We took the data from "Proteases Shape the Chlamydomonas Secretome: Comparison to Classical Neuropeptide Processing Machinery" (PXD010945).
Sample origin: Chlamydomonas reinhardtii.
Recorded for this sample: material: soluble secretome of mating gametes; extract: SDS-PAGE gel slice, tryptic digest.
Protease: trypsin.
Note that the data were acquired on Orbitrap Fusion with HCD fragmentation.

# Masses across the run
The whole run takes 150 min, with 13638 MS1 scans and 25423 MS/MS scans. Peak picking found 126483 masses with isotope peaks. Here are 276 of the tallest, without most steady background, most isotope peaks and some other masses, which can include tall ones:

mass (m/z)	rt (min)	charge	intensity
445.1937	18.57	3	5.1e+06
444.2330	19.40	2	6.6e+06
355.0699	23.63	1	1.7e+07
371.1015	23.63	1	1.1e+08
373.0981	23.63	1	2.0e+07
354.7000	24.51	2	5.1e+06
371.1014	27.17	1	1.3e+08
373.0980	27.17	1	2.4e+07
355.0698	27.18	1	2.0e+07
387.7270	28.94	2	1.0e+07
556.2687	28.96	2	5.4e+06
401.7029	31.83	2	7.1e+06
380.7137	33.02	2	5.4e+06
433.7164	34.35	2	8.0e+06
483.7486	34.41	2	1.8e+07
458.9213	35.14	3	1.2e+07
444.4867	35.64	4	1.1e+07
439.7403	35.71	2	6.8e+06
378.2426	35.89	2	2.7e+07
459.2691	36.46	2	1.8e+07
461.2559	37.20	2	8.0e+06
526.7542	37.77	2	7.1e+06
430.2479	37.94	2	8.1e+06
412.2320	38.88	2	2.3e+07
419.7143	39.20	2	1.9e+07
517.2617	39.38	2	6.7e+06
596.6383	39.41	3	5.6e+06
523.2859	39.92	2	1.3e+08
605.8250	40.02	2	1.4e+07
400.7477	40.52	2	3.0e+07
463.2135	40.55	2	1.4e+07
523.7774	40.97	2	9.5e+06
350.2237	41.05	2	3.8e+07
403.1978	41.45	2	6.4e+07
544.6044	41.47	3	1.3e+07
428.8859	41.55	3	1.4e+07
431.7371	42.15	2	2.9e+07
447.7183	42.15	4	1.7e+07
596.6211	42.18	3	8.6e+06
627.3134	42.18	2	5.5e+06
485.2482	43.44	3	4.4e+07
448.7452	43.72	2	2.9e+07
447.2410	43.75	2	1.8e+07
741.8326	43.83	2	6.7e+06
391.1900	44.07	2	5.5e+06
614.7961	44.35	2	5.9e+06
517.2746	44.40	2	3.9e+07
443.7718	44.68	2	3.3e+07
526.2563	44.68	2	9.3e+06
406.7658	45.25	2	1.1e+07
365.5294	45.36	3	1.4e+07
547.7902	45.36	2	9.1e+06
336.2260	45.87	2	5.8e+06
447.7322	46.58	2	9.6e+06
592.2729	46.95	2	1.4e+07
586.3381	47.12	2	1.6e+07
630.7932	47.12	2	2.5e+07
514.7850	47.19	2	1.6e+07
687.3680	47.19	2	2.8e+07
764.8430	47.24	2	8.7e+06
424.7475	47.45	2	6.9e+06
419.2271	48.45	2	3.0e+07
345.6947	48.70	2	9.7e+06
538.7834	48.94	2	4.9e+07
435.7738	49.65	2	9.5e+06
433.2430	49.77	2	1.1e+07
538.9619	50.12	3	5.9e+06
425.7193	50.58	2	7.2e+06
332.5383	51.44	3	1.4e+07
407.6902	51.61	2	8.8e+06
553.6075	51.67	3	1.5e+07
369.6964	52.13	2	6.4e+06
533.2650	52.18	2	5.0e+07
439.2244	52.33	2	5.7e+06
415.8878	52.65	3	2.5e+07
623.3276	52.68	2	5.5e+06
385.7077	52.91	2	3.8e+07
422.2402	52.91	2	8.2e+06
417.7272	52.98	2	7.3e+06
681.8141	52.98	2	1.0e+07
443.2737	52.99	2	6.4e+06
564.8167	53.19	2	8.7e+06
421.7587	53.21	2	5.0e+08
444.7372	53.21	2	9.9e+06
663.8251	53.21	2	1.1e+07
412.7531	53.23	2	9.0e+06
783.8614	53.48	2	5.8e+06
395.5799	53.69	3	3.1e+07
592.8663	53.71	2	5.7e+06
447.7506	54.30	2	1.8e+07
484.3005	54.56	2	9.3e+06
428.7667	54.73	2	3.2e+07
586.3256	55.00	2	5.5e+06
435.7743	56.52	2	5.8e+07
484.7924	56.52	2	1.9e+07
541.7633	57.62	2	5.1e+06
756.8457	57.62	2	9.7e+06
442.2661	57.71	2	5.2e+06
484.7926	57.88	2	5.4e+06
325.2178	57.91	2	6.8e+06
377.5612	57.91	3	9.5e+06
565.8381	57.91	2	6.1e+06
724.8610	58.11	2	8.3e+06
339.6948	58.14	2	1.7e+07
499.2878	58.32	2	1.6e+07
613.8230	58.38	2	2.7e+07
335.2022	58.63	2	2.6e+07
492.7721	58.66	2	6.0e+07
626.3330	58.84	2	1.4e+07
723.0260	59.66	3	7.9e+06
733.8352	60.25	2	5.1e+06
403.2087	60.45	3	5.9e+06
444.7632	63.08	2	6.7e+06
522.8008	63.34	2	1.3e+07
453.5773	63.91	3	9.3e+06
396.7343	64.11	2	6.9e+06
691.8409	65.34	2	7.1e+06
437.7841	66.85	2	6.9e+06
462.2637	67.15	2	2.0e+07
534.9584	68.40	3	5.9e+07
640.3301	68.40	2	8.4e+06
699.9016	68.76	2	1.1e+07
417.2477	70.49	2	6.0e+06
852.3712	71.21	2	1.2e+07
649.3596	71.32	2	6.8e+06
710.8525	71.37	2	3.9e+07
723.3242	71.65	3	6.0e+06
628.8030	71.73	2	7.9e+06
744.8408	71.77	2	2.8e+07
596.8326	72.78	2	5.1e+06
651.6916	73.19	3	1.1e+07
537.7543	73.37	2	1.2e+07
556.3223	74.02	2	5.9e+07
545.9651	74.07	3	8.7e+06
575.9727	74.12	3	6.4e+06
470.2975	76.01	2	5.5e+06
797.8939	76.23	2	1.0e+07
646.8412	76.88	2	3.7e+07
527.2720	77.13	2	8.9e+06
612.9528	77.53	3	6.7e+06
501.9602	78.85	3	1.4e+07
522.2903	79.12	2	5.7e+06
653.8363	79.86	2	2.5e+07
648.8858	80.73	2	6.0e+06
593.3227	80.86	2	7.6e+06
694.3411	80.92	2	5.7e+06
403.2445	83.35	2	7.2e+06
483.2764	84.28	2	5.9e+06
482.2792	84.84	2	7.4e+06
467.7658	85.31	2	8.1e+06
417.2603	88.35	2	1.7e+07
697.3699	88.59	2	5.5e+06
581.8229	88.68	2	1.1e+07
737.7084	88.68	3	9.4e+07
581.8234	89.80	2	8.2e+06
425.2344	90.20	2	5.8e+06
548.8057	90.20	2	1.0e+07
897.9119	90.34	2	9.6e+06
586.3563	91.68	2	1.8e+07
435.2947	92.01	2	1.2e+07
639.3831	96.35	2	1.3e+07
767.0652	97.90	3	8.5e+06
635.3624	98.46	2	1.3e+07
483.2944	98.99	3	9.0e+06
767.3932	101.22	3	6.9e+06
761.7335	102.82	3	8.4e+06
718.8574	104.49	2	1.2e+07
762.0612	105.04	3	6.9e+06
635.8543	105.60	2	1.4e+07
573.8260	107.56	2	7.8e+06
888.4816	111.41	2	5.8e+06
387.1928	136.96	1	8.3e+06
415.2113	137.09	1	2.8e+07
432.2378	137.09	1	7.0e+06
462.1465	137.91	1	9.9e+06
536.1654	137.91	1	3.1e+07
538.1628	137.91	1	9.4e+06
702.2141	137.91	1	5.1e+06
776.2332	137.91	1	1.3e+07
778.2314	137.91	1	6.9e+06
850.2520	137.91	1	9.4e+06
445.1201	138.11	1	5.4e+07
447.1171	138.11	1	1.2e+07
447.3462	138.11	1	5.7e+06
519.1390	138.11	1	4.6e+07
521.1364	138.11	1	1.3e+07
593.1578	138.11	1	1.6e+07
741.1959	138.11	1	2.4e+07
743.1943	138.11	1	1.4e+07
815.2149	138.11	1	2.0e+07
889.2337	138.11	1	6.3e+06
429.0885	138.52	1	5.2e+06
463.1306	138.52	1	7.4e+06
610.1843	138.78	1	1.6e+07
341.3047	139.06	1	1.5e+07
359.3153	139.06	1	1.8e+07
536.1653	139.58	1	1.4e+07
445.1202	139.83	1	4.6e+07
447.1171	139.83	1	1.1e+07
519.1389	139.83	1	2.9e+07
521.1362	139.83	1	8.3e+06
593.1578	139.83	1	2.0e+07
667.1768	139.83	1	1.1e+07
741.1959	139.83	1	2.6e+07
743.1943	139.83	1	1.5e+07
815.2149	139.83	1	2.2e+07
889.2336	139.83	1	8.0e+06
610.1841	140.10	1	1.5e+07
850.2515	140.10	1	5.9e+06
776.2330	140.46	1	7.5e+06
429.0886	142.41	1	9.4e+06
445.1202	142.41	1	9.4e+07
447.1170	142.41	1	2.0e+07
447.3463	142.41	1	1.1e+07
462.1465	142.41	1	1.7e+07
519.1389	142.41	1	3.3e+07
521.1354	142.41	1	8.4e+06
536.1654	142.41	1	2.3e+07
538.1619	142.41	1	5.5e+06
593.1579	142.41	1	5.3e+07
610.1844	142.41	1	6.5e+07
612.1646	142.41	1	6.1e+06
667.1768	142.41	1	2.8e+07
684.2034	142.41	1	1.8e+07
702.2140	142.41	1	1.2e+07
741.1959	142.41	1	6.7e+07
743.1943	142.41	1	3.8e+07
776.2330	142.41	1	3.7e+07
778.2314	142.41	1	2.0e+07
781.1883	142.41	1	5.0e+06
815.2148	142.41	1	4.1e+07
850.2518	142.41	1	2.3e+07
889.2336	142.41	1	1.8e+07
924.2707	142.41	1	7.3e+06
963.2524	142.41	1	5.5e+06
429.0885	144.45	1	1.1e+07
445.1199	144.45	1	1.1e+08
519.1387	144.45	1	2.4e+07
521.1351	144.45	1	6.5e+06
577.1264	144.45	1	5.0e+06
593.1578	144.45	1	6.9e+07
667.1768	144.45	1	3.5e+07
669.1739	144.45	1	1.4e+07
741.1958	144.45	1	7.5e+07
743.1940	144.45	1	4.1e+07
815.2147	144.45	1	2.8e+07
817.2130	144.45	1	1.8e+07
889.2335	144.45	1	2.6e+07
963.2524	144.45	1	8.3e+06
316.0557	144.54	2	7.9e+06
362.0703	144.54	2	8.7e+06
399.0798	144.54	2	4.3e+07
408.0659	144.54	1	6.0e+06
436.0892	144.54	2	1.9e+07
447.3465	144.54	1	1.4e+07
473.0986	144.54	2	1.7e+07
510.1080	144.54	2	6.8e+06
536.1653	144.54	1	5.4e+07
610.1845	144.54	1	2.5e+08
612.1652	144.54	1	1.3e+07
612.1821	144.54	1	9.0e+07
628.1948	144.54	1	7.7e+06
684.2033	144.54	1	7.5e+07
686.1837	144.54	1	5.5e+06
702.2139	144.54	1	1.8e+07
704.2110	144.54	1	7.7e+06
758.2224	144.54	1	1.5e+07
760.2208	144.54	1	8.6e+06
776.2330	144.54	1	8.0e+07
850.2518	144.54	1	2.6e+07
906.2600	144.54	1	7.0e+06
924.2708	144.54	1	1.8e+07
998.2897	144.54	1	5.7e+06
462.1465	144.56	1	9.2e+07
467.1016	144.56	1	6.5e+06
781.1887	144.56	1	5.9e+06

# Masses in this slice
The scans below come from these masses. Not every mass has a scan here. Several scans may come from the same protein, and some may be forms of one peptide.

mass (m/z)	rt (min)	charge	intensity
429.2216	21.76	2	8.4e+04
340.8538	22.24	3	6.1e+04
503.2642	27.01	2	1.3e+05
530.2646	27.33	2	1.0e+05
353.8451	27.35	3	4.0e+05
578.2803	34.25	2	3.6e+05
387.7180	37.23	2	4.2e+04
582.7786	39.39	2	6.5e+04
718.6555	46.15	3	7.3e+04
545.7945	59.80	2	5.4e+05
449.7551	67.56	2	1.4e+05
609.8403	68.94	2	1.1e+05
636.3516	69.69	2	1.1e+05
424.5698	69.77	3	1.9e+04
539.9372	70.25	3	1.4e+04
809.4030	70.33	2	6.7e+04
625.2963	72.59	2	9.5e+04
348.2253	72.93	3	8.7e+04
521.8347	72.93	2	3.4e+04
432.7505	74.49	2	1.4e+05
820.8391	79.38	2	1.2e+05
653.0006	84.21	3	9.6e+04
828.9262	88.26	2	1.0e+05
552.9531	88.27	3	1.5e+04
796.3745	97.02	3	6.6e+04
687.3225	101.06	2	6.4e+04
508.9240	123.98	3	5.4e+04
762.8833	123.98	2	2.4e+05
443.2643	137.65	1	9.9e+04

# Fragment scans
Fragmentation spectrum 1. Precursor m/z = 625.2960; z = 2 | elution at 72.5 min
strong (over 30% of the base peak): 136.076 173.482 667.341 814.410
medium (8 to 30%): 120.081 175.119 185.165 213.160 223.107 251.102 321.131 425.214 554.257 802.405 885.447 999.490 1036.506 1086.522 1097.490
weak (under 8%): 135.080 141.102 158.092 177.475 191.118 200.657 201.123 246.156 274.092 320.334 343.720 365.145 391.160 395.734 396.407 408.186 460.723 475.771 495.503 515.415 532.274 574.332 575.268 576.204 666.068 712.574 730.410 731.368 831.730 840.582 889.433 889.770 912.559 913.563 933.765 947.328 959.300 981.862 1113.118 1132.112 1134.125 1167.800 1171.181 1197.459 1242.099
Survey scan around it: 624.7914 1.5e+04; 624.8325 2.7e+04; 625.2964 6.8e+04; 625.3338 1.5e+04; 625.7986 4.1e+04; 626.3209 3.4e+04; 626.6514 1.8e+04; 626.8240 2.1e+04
Best match: YSNAFLEYSR, probability 99%
Interpreted peaks: 120.081 -> immonium F | 136.076 -> immonium Y | 158.092 -> y(1)-NH3 | 175.119 -> y(1) | 223.107 -> a(2) | 251.102 -> b(2) | 365.145 -> b(3) | 408.186 -> y(3)-NH3 | 425.214 -> y(3) | 554.257 -> y(4) | 667.341 -> y(5) | 814.410 -> y(6) | 885.447 -> y(7) | 999.490 -> y(8) | 1086.522 -> y(9)
Looks chimeric with: VIFSAEQIDAR, 2+, precursor 624.83. Ions: 213.160 -> b(2) | 246.156 -> y(2) | 731.368 -> y(6) | 802.405 -> y(7) | 889.433 -> y(8) | 1036.506 -> y(9)

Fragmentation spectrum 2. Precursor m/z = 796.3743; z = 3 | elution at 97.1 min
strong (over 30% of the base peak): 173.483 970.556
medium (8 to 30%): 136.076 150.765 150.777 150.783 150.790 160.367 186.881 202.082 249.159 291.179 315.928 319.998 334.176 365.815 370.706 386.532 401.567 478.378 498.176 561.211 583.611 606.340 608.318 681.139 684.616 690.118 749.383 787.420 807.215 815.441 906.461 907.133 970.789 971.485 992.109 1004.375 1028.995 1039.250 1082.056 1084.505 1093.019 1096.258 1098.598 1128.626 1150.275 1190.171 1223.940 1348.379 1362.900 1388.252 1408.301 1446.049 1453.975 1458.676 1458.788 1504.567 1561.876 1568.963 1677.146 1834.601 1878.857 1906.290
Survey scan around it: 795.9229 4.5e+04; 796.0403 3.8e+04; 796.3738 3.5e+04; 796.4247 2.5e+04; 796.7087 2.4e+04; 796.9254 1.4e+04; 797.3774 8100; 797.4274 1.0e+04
Best match: SNEDEDEQEVLIHVPFDGSVK as its M+1 isotope, probability 90%
Interpreted peaks: 202.082 -> b(2) | 606.340 -> y(11)^2 | 749.383 -> y(7) | 906.461 -> y(16)^2 | 1084.505 -> y(19)-NH3^2 | 1093.019 -> y(19)^2 | 1098.598 -> y(10)

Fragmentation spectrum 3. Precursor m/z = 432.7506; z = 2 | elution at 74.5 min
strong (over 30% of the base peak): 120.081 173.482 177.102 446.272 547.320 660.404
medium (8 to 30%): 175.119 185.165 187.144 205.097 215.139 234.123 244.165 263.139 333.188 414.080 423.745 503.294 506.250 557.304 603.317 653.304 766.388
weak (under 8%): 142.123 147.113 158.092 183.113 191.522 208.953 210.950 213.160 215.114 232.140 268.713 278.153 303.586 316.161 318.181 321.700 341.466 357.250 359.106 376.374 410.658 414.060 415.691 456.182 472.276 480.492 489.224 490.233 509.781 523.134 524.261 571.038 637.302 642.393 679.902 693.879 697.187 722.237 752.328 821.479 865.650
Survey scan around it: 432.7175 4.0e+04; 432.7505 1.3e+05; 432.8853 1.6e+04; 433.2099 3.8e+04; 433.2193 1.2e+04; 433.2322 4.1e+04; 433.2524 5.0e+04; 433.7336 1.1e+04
Best match: GFLTITGR, probability 99%
Interpreted peaks: 120.081 -> immonium F | 158.092 -> y(1)-NH3 | 175.119 -> y(1) | 177.102 -> a(2) | 187.144 -> LT-CO internal | 205.097 -> b(2) | 215.114 -> y(2)-NH3 | 215.139 -> LT internal | 232.140 -> y(2) | 316.161 -> y(3)-NH3 | 318.181 -> b(3) | 321.700 -> y(6)-H2O^2 | 333.188 -> y(3) | 423.745 -> prec-H2O^2 | 446.272 -> y(4) | 547.320 -> y(5) | 642.393 -> y(6)-H2O | 660.404 -> y(6)

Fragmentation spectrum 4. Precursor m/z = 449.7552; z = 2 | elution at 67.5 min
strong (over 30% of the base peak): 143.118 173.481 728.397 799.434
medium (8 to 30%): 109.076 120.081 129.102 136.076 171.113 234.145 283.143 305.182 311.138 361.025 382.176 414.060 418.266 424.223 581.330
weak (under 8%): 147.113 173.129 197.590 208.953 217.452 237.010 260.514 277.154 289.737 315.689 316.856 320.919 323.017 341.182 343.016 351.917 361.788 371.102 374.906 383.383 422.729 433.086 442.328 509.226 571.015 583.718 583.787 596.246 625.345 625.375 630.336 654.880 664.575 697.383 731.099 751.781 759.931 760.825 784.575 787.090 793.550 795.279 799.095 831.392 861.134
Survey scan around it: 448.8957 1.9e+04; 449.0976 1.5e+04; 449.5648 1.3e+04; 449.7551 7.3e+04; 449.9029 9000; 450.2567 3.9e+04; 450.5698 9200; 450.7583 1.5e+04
Best match: VAFYLASK, probability 99%
Interpreted peaks: 120.081 -> immonium F | 129.102 -> y(1)-H2O | 136.076 -> immonium Y | 143.118 -> a(2) | 147.113 -> y(1) | 171.113 -> b(2) | 234.145 -> y(2) | 305.182 -> y(3) | 382.176 -> AFY internal | 418.266 -> y(4) | 424.223 -> FYL internal | 581.330 -> y(5) | 728.397 -> y(6) | 799.434 -> y(7)

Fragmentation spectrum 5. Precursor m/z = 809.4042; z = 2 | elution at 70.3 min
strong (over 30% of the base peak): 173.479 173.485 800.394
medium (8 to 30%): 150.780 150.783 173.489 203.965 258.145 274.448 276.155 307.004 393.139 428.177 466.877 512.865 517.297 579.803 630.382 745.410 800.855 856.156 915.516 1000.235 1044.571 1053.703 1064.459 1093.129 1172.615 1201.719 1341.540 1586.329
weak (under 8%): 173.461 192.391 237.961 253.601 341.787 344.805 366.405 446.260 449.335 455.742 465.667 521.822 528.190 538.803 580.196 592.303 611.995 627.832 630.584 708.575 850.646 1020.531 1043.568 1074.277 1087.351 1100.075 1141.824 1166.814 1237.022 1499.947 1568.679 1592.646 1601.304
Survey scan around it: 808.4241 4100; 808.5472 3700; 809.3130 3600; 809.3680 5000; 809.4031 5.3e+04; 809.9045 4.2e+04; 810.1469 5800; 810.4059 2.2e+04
Best match: QSTEEQGLDLAAVEK, probability 99%
Interpreted peaks: 258.145 -> y(2)-H2O | 276.155 -> y(2) | 428.177 -> b(4)-H2O | 446.260 -> y(4) | 517.297 -> y(5) | 630.382 -> y(6) | 745.410 -> y(7) | 800.394 -> prec-H2O^2 | 915.516 -> y(9) | 1043.568 -> y(10) | 1172.615 -> y(11)

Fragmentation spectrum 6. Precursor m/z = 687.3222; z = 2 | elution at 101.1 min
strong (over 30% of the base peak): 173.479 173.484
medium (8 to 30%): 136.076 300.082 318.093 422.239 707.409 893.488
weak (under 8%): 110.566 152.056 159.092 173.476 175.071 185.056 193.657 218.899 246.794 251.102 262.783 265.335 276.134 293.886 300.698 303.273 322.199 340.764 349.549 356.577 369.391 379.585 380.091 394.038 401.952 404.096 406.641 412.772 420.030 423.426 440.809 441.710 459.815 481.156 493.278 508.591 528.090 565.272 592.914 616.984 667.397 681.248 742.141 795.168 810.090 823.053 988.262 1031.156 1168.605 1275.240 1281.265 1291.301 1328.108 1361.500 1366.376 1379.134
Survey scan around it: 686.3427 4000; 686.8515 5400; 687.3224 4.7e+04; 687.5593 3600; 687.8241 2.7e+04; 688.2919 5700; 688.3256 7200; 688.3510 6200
Best match: DSDYWTLAFQK, probability 99%
Interpreted peaks: 136.076 -> immonium Y | 159.092 -> immonium W | 175.071 -> a(2) | 185.056 -> b(2)-H2O | 300.082 -> b(3)-H2O | 318.093 -> b(3) | 422.239 -> y(3) | 481.156 -> b(4) | 493.278 -> y(4) | 707.409 -> y(6) | 893.488 -> y(7)

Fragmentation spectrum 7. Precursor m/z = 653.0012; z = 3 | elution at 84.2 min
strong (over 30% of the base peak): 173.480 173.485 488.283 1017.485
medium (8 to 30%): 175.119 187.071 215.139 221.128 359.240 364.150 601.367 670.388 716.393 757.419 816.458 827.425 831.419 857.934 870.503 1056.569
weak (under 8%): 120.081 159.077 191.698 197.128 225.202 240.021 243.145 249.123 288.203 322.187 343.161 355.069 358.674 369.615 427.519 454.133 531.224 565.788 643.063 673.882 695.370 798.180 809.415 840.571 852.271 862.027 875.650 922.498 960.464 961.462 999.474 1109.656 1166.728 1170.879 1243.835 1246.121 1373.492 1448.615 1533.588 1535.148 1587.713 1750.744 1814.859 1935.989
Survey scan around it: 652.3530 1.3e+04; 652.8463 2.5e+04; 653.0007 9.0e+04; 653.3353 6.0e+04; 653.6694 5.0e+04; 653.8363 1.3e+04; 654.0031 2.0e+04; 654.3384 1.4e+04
Best match: ELNKLDNLGEDDIEAIR, probability 99%
Interpreted peaks: 175.119 -> y(1) | 215.139 -> a(2) | 288.203 -> y(2) | 343.161 -> LDN internal | 359.240 -> y(3) | 488.283 -> y(4) | 565.788 -> y(10)^2 | 601.367 -> y(5) | 695.370 -> b(6)-H2O | 716.393 -> y(6) | 809.415 -> b(7)-H2O | 827.425 -> b(7) | 831.419 -> y(7) | 857.934 -> y(15)^2 | 922.498 -> b(8)-H2O | 960.464 -> y(8) | 961.462 -> y(8) isotope | 999.474 -> y(9)-H2O | 1017.485 -> y(9)

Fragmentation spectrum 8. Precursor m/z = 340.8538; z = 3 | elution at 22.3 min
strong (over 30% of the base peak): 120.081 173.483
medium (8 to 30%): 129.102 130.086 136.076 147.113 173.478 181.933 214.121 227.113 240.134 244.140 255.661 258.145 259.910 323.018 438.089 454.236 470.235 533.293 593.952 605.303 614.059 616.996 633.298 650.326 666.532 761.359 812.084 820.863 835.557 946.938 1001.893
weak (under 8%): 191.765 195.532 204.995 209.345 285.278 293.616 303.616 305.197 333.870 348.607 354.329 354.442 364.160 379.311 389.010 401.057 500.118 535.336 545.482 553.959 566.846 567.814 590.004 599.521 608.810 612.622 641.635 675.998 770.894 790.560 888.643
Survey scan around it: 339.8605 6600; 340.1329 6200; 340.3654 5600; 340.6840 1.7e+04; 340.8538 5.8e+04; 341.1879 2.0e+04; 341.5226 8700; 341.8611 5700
Best match: none found

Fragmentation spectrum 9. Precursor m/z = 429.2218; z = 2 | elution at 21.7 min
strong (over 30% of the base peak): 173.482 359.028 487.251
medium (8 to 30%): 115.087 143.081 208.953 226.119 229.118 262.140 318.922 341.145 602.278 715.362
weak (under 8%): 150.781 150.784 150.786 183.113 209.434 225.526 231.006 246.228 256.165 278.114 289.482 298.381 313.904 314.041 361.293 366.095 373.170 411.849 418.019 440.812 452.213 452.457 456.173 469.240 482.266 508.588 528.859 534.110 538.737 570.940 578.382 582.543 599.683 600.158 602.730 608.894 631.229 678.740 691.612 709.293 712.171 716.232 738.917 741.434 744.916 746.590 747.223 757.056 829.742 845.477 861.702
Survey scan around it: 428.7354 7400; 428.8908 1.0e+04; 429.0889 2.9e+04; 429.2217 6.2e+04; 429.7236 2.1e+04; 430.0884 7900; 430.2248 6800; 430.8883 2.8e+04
Best match: AALDPQDK, probability 98%
Interpreted peaks: 115.087 -> a(2) | 143.081 -> b(2) | 256.165 -> b(3) | 262.140 -> y(2) | 341.145 -> DPQ internal | 373.170 -> y(3)-NH3 | 456.173 -> DPQD internal | 469.240 -> y(4)-H2O | 487.251 -> y(4) | 602.278 -> y(5) | 715.362 -> y(6)

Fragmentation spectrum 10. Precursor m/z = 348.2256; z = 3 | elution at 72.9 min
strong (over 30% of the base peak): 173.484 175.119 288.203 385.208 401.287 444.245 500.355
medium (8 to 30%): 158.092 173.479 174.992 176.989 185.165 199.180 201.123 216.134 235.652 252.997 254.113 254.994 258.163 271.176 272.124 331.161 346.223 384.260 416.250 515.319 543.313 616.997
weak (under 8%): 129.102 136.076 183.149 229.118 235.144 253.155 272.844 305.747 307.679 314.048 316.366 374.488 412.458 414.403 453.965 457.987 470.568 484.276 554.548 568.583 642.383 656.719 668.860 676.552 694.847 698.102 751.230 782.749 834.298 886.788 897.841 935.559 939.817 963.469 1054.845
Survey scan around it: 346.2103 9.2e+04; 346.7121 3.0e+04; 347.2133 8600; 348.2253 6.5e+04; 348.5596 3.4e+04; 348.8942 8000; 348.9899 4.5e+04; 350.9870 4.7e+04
Best match: SKDLVVLLR, probability 99%
Interpreted peaks: 158.092 -> y(1)-NH3 | 175.119 -> y(1) | 201.123 -> DL-CO internal | 216.134 -> b(2) | 229.118 -> DL internal | 271.176 -> y(2)-NH3 | 288.203 -> y(2) | 331.161 -> b(3) | 384.260 -> y(3)-NH3 | 401.287 -> y(3) | 416.250 -> a(4) | 444.245 -> b(4) | 500.355 -> y(4) | 515.319 -> a(5) | 543.313 -> b(5) | 642.383 -> b(6)

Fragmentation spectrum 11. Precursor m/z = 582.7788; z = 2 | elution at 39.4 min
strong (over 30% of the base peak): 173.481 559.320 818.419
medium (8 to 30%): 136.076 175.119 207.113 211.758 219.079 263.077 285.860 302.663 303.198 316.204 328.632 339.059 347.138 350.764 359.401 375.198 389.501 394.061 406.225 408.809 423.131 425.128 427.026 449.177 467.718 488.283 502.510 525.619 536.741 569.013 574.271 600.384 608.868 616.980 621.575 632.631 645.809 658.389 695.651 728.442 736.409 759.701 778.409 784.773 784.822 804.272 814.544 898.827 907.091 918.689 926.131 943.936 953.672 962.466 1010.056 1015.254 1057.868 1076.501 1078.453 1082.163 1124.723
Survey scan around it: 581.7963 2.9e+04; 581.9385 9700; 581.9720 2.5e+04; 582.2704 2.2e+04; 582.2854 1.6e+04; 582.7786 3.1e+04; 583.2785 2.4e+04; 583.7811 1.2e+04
Best match: AAGM(ox)C(cam)VALAER, probability 99%
Interpreted peaks: 175.119 -> y(1) | 347.138 -> b(4) | 375.198 -> y(3) | 488.283 -> y(4) | 559.320 -> y(5) | 574.271 -> prec-NH3^2 | 658.389 -> y(6) | 818.419 -> y(7)

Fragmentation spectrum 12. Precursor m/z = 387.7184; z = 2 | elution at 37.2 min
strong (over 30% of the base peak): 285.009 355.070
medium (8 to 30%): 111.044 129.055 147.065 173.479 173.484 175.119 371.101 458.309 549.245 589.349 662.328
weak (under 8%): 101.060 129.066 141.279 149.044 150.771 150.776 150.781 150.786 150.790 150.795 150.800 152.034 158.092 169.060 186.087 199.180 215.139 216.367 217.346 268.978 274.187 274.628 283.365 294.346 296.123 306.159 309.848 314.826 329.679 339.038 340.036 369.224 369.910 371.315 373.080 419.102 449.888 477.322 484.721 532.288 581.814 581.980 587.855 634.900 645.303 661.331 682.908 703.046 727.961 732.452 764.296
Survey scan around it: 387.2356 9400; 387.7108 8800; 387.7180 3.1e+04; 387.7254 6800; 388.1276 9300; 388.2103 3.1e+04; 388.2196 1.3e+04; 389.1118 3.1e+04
Best match: GQMAIVR, probability 40%
Interpreted peaks: 158.092 -> a(2) | 169.060 -> b(2)-NH3 | 175.119 -> y(1) | 186.087 -> b(2) | 274.187 -> y(2) | 458.309 -> y(4) | 589.349 -> y(5)

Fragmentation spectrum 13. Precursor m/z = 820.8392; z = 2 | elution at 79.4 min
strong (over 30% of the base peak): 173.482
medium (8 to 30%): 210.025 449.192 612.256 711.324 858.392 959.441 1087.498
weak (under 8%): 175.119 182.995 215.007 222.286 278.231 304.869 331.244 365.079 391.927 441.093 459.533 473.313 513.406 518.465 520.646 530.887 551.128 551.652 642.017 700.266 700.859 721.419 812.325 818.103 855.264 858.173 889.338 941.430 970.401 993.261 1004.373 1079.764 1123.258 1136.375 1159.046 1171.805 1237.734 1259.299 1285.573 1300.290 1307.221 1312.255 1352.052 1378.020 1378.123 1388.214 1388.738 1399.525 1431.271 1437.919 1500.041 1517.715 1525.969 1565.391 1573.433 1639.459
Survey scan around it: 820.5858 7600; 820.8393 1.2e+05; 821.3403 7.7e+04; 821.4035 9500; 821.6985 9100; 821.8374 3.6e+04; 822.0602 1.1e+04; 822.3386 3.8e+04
Best match: unknown

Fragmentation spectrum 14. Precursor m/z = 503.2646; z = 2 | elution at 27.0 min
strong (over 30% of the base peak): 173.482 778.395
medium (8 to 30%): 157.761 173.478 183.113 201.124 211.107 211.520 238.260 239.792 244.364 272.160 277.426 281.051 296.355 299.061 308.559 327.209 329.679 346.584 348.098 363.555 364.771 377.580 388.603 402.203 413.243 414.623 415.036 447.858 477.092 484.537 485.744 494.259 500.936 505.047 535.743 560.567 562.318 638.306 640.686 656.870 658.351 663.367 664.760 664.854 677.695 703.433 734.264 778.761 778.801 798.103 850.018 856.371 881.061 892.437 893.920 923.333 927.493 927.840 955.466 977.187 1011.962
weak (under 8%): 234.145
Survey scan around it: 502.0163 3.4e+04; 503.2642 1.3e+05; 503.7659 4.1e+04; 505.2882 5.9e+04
Best match: LNDTTNLSK, probability 99%
Interpreted peaks: 211.107 -> b(2)-NH3 | 234.145 -> y(2) | 494.259 -> prec-H2O^2 | 562.318 -> y(5) | 663.367 -> y(6) | 778.395 -> y(7) | 892.437 -> y(8)

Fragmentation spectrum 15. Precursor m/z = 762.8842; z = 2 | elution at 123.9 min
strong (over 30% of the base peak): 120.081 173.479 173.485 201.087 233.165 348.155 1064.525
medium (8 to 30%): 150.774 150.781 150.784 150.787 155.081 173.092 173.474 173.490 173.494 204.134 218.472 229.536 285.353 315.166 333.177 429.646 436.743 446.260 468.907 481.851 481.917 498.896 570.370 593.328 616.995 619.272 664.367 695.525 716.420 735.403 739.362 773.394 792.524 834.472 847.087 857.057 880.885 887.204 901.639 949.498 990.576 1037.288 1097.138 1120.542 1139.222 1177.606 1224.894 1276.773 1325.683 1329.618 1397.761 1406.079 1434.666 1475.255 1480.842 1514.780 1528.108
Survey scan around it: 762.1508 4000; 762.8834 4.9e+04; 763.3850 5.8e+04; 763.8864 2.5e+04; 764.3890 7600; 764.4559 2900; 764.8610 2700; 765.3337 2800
Best match: AEFIDDVAAFLEGK, probability 99%
Interpreted peaks: 120.081 -> immonium F | 173.092 -> a(2) | 201.087 -> b(2) | 204.134 -> y(2) | 315.166 -> y(3)-H2O | 333.177 -> y(3) | 348.155 -> b(3) | 446.260 -> y(4) | 593.328 -> y(5) | 664.367 -> y(6) | 735.403 -> y(7) | 834.472 -> y(8) | 949.498 -> y(9) | 1064.525 -> y(10) | 1177.606 -> y(11)

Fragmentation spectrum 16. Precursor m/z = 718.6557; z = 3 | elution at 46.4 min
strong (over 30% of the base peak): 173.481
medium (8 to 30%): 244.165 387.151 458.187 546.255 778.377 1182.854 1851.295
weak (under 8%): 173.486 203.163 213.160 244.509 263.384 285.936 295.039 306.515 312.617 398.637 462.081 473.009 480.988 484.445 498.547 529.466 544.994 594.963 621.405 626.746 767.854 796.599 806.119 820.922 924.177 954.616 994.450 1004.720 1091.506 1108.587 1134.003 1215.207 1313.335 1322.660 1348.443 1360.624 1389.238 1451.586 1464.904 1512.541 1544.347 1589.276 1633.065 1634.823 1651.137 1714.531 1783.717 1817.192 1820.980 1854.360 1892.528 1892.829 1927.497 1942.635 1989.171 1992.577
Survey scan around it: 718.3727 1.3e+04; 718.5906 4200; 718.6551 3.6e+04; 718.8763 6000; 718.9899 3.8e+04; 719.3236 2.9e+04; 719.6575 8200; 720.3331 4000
Best match: (ac)-ASEGASSSSVASPSESGGM(ox)SVPK, probability 90%
Interpreted peaks: 244.165 -> y(2) | 387.151 -> b(4) | 458.187 -> b(5) | 546.255 -> y(11)^2 | 778.377 -> y(8) | 994.450 -> y(10) | 1091.506 -> y(11)

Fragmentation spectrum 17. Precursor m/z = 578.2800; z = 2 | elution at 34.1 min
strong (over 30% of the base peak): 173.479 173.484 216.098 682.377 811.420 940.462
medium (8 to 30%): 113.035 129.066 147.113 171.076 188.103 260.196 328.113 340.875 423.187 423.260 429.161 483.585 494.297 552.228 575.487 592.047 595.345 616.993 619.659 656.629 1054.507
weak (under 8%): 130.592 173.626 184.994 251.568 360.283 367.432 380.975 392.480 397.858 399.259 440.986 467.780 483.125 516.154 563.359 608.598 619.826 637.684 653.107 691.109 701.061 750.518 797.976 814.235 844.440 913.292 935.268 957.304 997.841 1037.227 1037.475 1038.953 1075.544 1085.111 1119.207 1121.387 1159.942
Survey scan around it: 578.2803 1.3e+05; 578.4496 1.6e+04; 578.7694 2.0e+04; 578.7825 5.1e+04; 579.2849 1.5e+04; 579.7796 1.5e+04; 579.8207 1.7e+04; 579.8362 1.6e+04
Best match: TNEESTAYIK, probability 99%
Interpreted peaks: 147.113 -> y(1) | 188.103 -> a(2) | 216.098 -> b(2) | 260.196 -> y(2) | 328.113 -> b(3)-NH3 | 423.187 -> STAY internal | 423.260 -> y(3) | 494.297 -> y(4) | 595.345 -> y(5) | 682.377 -> y(6) | 811.420 -> y(7) | 940.462 -> y(8) | 1037.475 -> y(9)-NH3 | 1054.507 -> y(9)

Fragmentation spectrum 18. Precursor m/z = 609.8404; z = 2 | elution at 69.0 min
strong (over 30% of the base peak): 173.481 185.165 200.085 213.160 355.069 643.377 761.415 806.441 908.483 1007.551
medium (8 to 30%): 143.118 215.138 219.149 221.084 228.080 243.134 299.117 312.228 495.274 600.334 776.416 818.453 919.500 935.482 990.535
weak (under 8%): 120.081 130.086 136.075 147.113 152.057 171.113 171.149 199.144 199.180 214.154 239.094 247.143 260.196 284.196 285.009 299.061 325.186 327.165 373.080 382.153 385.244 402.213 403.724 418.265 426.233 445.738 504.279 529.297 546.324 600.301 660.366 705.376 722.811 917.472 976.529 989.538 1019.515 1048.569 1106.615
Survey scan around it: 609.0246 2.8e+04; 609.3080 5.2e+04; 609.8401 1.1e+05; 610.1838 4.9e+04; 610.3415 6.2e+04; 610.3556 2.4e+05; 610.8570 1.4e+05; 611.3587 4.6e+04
Best match: GIIEYPTQVAK, probability 90%
Interpreted peaks: 130.086 -> y(1)-NH3 | 136.075 -> immonium Y | 143.118 -> a(2) | 147.113 -> y(1) | 171.113 -> b(2) | 284.196 -> b(3) | 403.724 -> y(7)^2 | 529.297 -> y(5)-NH3 | 546.324 -> y(5) | 643.377 -> y(6) | 806.441 -> y(7) | 917.472 -> y(8)-H2O | 935.482 -> y(8) | 1048.569 -> y(9)
Looks chimeric with: IVVFTNQGTIK, 2+, precursor 610.36. Ions: 213.160 -> b(2) | 260.196 -> y(2) | 312.228 -> b(3) | 418.265 -> y(4) | 660.366 -> y(6) | 761.415 -> y(7) | 908.483 -> y(8) | 1007.551 -> y(9) | 1106.615 -> y(10)

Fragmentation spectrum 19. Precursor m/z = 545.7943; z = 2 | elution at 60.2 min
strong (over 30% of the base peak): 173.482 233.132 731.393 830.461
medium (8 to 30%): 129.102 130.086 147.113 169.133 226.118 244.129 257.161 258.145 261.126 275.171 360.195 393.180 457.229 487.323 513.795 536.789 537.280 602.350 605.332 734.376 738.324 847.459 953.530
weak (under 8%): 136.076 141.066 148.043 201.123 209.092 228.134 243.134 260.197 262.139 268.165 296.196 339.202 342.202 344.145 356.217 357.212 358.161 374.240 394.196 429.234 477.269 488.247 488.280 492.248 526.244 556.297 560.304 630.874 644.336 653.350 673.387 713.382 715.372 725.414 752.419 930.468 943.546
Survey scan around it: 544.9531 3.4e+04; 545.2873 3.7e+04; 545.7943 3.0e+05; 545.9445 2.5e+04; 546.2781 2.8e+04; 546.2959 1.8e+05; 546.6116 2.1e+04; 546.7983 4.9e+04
Best match: M(ox)IVEDLVQK, probability 99%
Interpreted peaks: 129.102 -> y(1)-H2O | 130.086 -> y(1)-NH3 | 147.113 -> y(1) | 228.134 -> VQ internal | 233.132 -> a(2) | 257.161 -> y(2)-H2O | 258.145 -> y(2)-NH3 | 261.126 -> b(2) | 275.171 -> y(2) | 296.196 -> b(3)-CH4SO | 342.202 -> IVE internal | 344.145 -> VED internal | 357.212 -> y(3)-NH3 | 358.161 -> EDL internal | 360.195 -> b(3) | 374.240 -> y(3) | 457.229 -> IVED internal | 487.323 -> y(4) | 513.795 -> prec-CH4SO^2 | 536.789 -> prec-H2O^2 | 537.280 -> prec-NH3^2 | 602.350 -> y(5) | 653.350 -> b(6)-CH4SO | 713.382 -> y(6)-H2O | 731.393 -> y(6) | 752.419 -> b(7)-CH4SO | 830.461 -> y(7) | 943.546 -> y(8)
Looks chimeric with: DKLELVMDK, 2+, precursor 545.79. Ions: 244.129 -> b(2) | 262.139 -> y(2) | 393.180 -> y(3) | 492.248 -> y(4) | 605.332 -> y(5) | 734.376 -> y(6) | 847.459 -> y(7)

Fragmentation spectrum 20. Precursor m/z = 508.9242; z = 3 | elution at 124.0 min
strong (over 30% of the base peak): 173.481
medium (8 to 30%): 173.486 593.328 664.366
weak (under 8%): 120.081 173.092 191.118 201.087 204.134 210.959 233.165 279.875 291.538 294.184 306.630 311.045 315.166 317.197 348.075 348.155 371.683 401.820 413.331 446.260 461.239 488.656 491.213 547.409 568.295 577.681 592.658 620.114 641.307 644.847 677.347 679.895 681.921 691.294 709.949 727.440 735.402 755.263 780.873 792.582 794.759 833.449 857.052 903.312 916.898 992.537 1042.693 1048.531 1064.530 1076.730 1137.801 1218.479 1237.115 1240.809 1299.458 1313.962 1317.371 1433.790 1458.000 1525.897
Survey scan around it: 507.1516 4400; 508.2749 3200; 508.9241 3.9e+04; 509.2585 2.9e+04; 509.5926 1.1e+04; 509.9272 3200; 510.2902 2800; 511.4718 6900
Same neutral mass as scan 15, at another charge and at about the same time. Shared peaks include that scan's b(2), b(3), y(2), y(4), y(5), y(6), y(7) and y(10).
Best match: AEFIDDVAAFLEGK, probability 99%
Interpreted peaks: 120.081 -> immonium F | 173.092 -> a(2) | 201.087 -> b(2) | 204.134 -> y(2) | 315.166 -> y(3)-H2O | 348.155 -> b(3) | 446.260 -> y(4) | 461.239 -> b(4) | 491.213 -> FIDD internal | 593.328 -> y(5) | 664.366 -> y(6) | 691.294 -> b(6) | 735.402 -> y(7) | 1064.530 -> y(10)

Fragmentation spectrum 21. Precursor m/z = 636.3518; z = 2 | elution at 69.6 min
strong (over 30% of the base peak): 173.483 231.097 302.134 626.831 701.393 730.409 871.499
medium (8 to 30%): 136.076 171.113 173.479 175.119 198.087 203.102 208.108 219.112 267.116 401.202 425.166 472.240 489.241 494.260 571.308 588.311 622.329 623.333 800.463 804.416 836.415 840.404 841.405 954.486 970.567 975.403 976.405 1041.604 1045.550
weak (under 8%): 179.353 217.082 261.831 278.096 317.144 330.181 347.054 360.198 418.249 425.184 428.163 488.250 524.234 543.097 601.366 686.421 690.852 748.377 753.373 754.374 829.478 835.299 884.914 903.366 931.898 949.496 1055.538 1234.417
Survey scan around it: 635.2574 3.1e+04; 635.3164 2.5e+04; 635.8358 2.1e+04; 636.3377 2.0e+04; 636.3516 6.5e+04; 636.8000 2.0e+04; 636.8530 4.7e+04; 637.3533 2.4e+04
Best match: TEAVAVLVEQGR, probability 99%
Interpreted peaks: 175.119 -> y(1) | 203.102 -> a(2) | 231.097 -> b(2) | 302.134 -> b(3) | 360.198 -> y(3) | 401.202 -> b(4) | 472.240 -> b(5) | 489.241 -> y(4) | 571.308 -> b(6) | 588.311 -> y(5) | 701.393 -> y(6) | 800.463 -> y(7) | 871.499 -> y(8) | 970.567 -> y(9) | 1041.604 -> y(10)
Looks chimeric with: GSATLSMAYAAAR, 2+, precursor 635.32. Ions: 317.144 -> b(4) | 622.329 -> y(6) | 753.373 -> y(7) | 840.404 -> y(8)

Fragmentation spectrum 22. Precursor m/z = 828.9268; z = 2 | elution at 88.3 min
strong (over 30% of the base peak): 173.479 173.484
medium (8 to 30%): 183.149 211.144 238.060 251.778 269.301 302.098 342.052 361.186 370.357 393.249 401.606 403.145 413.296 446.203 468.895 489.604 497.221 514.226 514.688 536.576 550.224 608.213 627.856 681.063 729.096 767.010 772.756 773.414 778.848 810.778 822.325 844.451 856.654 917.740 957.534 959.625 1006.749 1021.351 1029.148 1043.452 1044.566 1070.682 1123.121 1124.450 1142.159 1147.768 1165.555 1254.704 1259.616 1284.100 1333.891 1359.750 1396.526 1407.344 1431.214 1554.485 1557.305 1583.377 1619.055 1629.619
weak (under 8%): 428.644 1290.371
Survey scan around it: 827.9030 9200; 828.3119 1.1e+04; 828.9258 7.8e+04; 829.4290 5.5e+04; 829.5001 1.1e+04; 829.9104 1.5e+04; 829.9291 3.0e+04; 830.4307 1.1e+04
Best match: DGETPLSIAGENAAALK, probability 90%
Interpreted peaks: 302.098 -> b(3) | 403.145 -> b(4) | 627.856 -> y(13)^2 | 773.414 -> y(8) | 844.451 -> y(9) | 957.534 -> y(10) | 1044.566 -> y(11) | 1254.704 -> y(13)

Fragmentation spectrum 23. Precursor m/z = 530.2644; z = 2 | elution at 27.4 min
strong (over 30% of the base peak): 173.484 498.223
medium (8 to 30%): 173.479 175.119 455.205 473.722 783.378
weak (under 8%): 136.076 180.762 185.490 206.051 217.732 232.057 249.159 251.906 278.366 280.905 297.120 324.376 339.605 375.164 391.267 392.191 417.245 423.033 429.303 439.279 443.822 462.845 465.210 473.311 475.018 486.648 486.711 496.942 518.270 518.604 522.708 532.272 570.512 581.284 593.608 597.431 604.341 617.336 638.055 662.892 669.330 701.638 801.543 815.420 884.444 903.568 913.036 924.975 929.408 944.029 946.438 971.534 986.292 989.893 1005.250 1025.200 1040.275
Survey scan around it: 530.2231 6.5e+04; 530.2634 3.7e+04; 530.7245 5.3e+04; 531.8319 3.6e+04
Best match: IYNHDLER, probability 99%
Interpreted peaks: 136.076 -> immonium Y | 175.119 -> y(1) | 249.159 -> a(2) | 392.191 -> y(6)^2 | 417.245 -> y(3) | 465.210 -> y(7)-NH3^2 | 473.722 -> y(7)^2 | 532.272 -> y(4) | 669.330 -> y(5) | 783.378 -> y(6) | 929.408 -> y(7)-NH3 | 946.438 -> y(7)

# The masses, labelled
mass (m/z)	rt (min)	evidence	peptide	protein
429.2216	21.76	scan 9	AALDPQDK	Uncharacterized protein (A8JGU6)
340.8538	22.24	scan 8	unassigned	-
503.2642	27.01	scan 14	LNDTTNLSK	Uncharacterized protein (A0A2K3DTX5)
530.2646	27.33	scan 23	IYNHDLER	Prefoldin subunit 3 (A8HXD3)
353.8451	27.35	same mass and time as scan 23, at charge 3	IYNHDLER	Prefoldin subunit 3 (A8HXD3)
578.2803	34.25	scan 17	TNEESTAYIK	Prefoldin subunit 3 (A8HXD3)
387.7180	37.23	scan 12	GQMAIVR (only a guess)	Nucleoside phosphorylase domain-containing protein (A0A2K3DGN8), if the peptide is right
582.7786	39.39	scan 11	AAGM(ox)C(cam)VALAER	Nucleoside phosphorylase domain-containing protein (A0A2K3DGN8)
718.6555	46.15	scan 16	(ac)-ASEGASSSSVASPSESGGM(ox)SVPK	Prefoldin subunit 3 (A8HXD3)
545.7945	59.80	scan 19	M(ox)IVEDLVQK	Prefoldin subunit 3 (A8HXD3)
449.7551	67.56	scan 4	VAFYLASK	Uncharacterized protein (A8JGU6)
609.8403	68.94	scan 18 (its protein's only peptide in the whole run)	GIIEYPTQVAK	Uncharacterized protein (A8I3E4) (rests on one peptide)
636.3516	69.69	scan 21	TEAVAVLVEQGR	Uncharacterized protein (A8JGU6)
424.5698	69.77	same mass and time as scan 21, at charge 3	TEAVAVLVEQGR	Uncharacterized protein (A8JGU6)
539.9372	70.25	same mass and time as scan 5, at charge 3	QSTEEQGLDLAAVEK	Hyaluronan/mRNA-binding protein domain-containing protein (A8J087)
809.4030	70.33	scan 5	QSTEEQGLDLAAVEK	Hyaluronan/mRNA-binding protein domain-containing protein (A8J087)
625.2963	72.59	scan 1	YSNAFLEYSR	Nucleoside phosphorylase domain-containing protein (A0A2K3DGN8)
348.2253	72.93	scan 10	SKDLVVLLR	Uncharacterized protein (A0A2K3DTX5)
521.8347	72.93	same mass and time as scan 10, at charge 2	SKDLVVLLR	Uncharacterized protein (A0A2K3DTX5)
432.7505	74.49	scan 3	GFLTITGR	Nucleoside phosphorylase domain-containing protein (A0A2K3DGN8)
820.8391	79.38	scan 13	unassigned	-
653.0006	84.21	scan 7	ELNKLDNLGEDDIEAIR	Thioredoxin domain-containing protein (A8HMA7)
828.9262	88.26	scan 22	DGETPLSIAGENAAALK	Uncharacterized protein (A8JGU6)
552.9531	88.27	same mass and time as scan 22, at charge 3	DGETPLSIAGENAAALK	Uncharacterized protein (A8JGU6)
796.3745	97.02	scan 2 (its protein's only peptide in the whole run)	SNEDEDEQEVLIHVPFDGSVK as its M+1 isotope	Uncharacterized protein (A8I3E4) (rests on one peptide)
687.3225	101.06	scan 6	DSDYWTLAFQK	Nucleoside phosphorylase domain-containing protein (A0A2K3DGN8)
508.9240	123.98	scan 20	AEFIDDVAAFLEGK	Prefoldin subunit 3 (A8HXD3)
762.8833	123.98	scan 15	AEFIDDVAAFLEGK	Prefoldin subunit 3 (A8HXD3)
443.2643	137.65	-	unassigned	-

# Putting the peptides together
- Scans 1, 3, 6 and 11: 4 peptides of Nucleoside phosphorylase domain-containing protein (CHLRE_08g363300v5, A0A2K3DGN8). These scans cover residues 128-135, 201-211 and 353-373 of its 416 residues. Scan 12 may belong here too.
- Scans 2 and 18: 2 peptides of Uncharacterized protein (CHLRE_02g110450v5, A8I3E4). These scans cover residues 65-85 and 137-147 of its 214 residues.
- Scans 4, 9, 21 and 22: 4 peptides of Uncharacterized protein (CHLRE_02g117550v5, A8JGU6). These scans cover residues 150-169, 186-193 and 203-219 of its 232 residues.
- Scans 10 and 14: 2 peptides of Uncharacterized protein (CHLRE_04g213050v5, A0A2K3DTX5). These scans cover residues 43-51 and 168-176 of its 245 residues.
- Scans 15, 16, 17, 19, 20 and 23: 5 peptides of Prefoldin subunit 3 (CHLRE_06g261650v5, A8HXD3). These scans cover residues 2-38, 56-64, 151-160 and 173-180 of its 191 residues.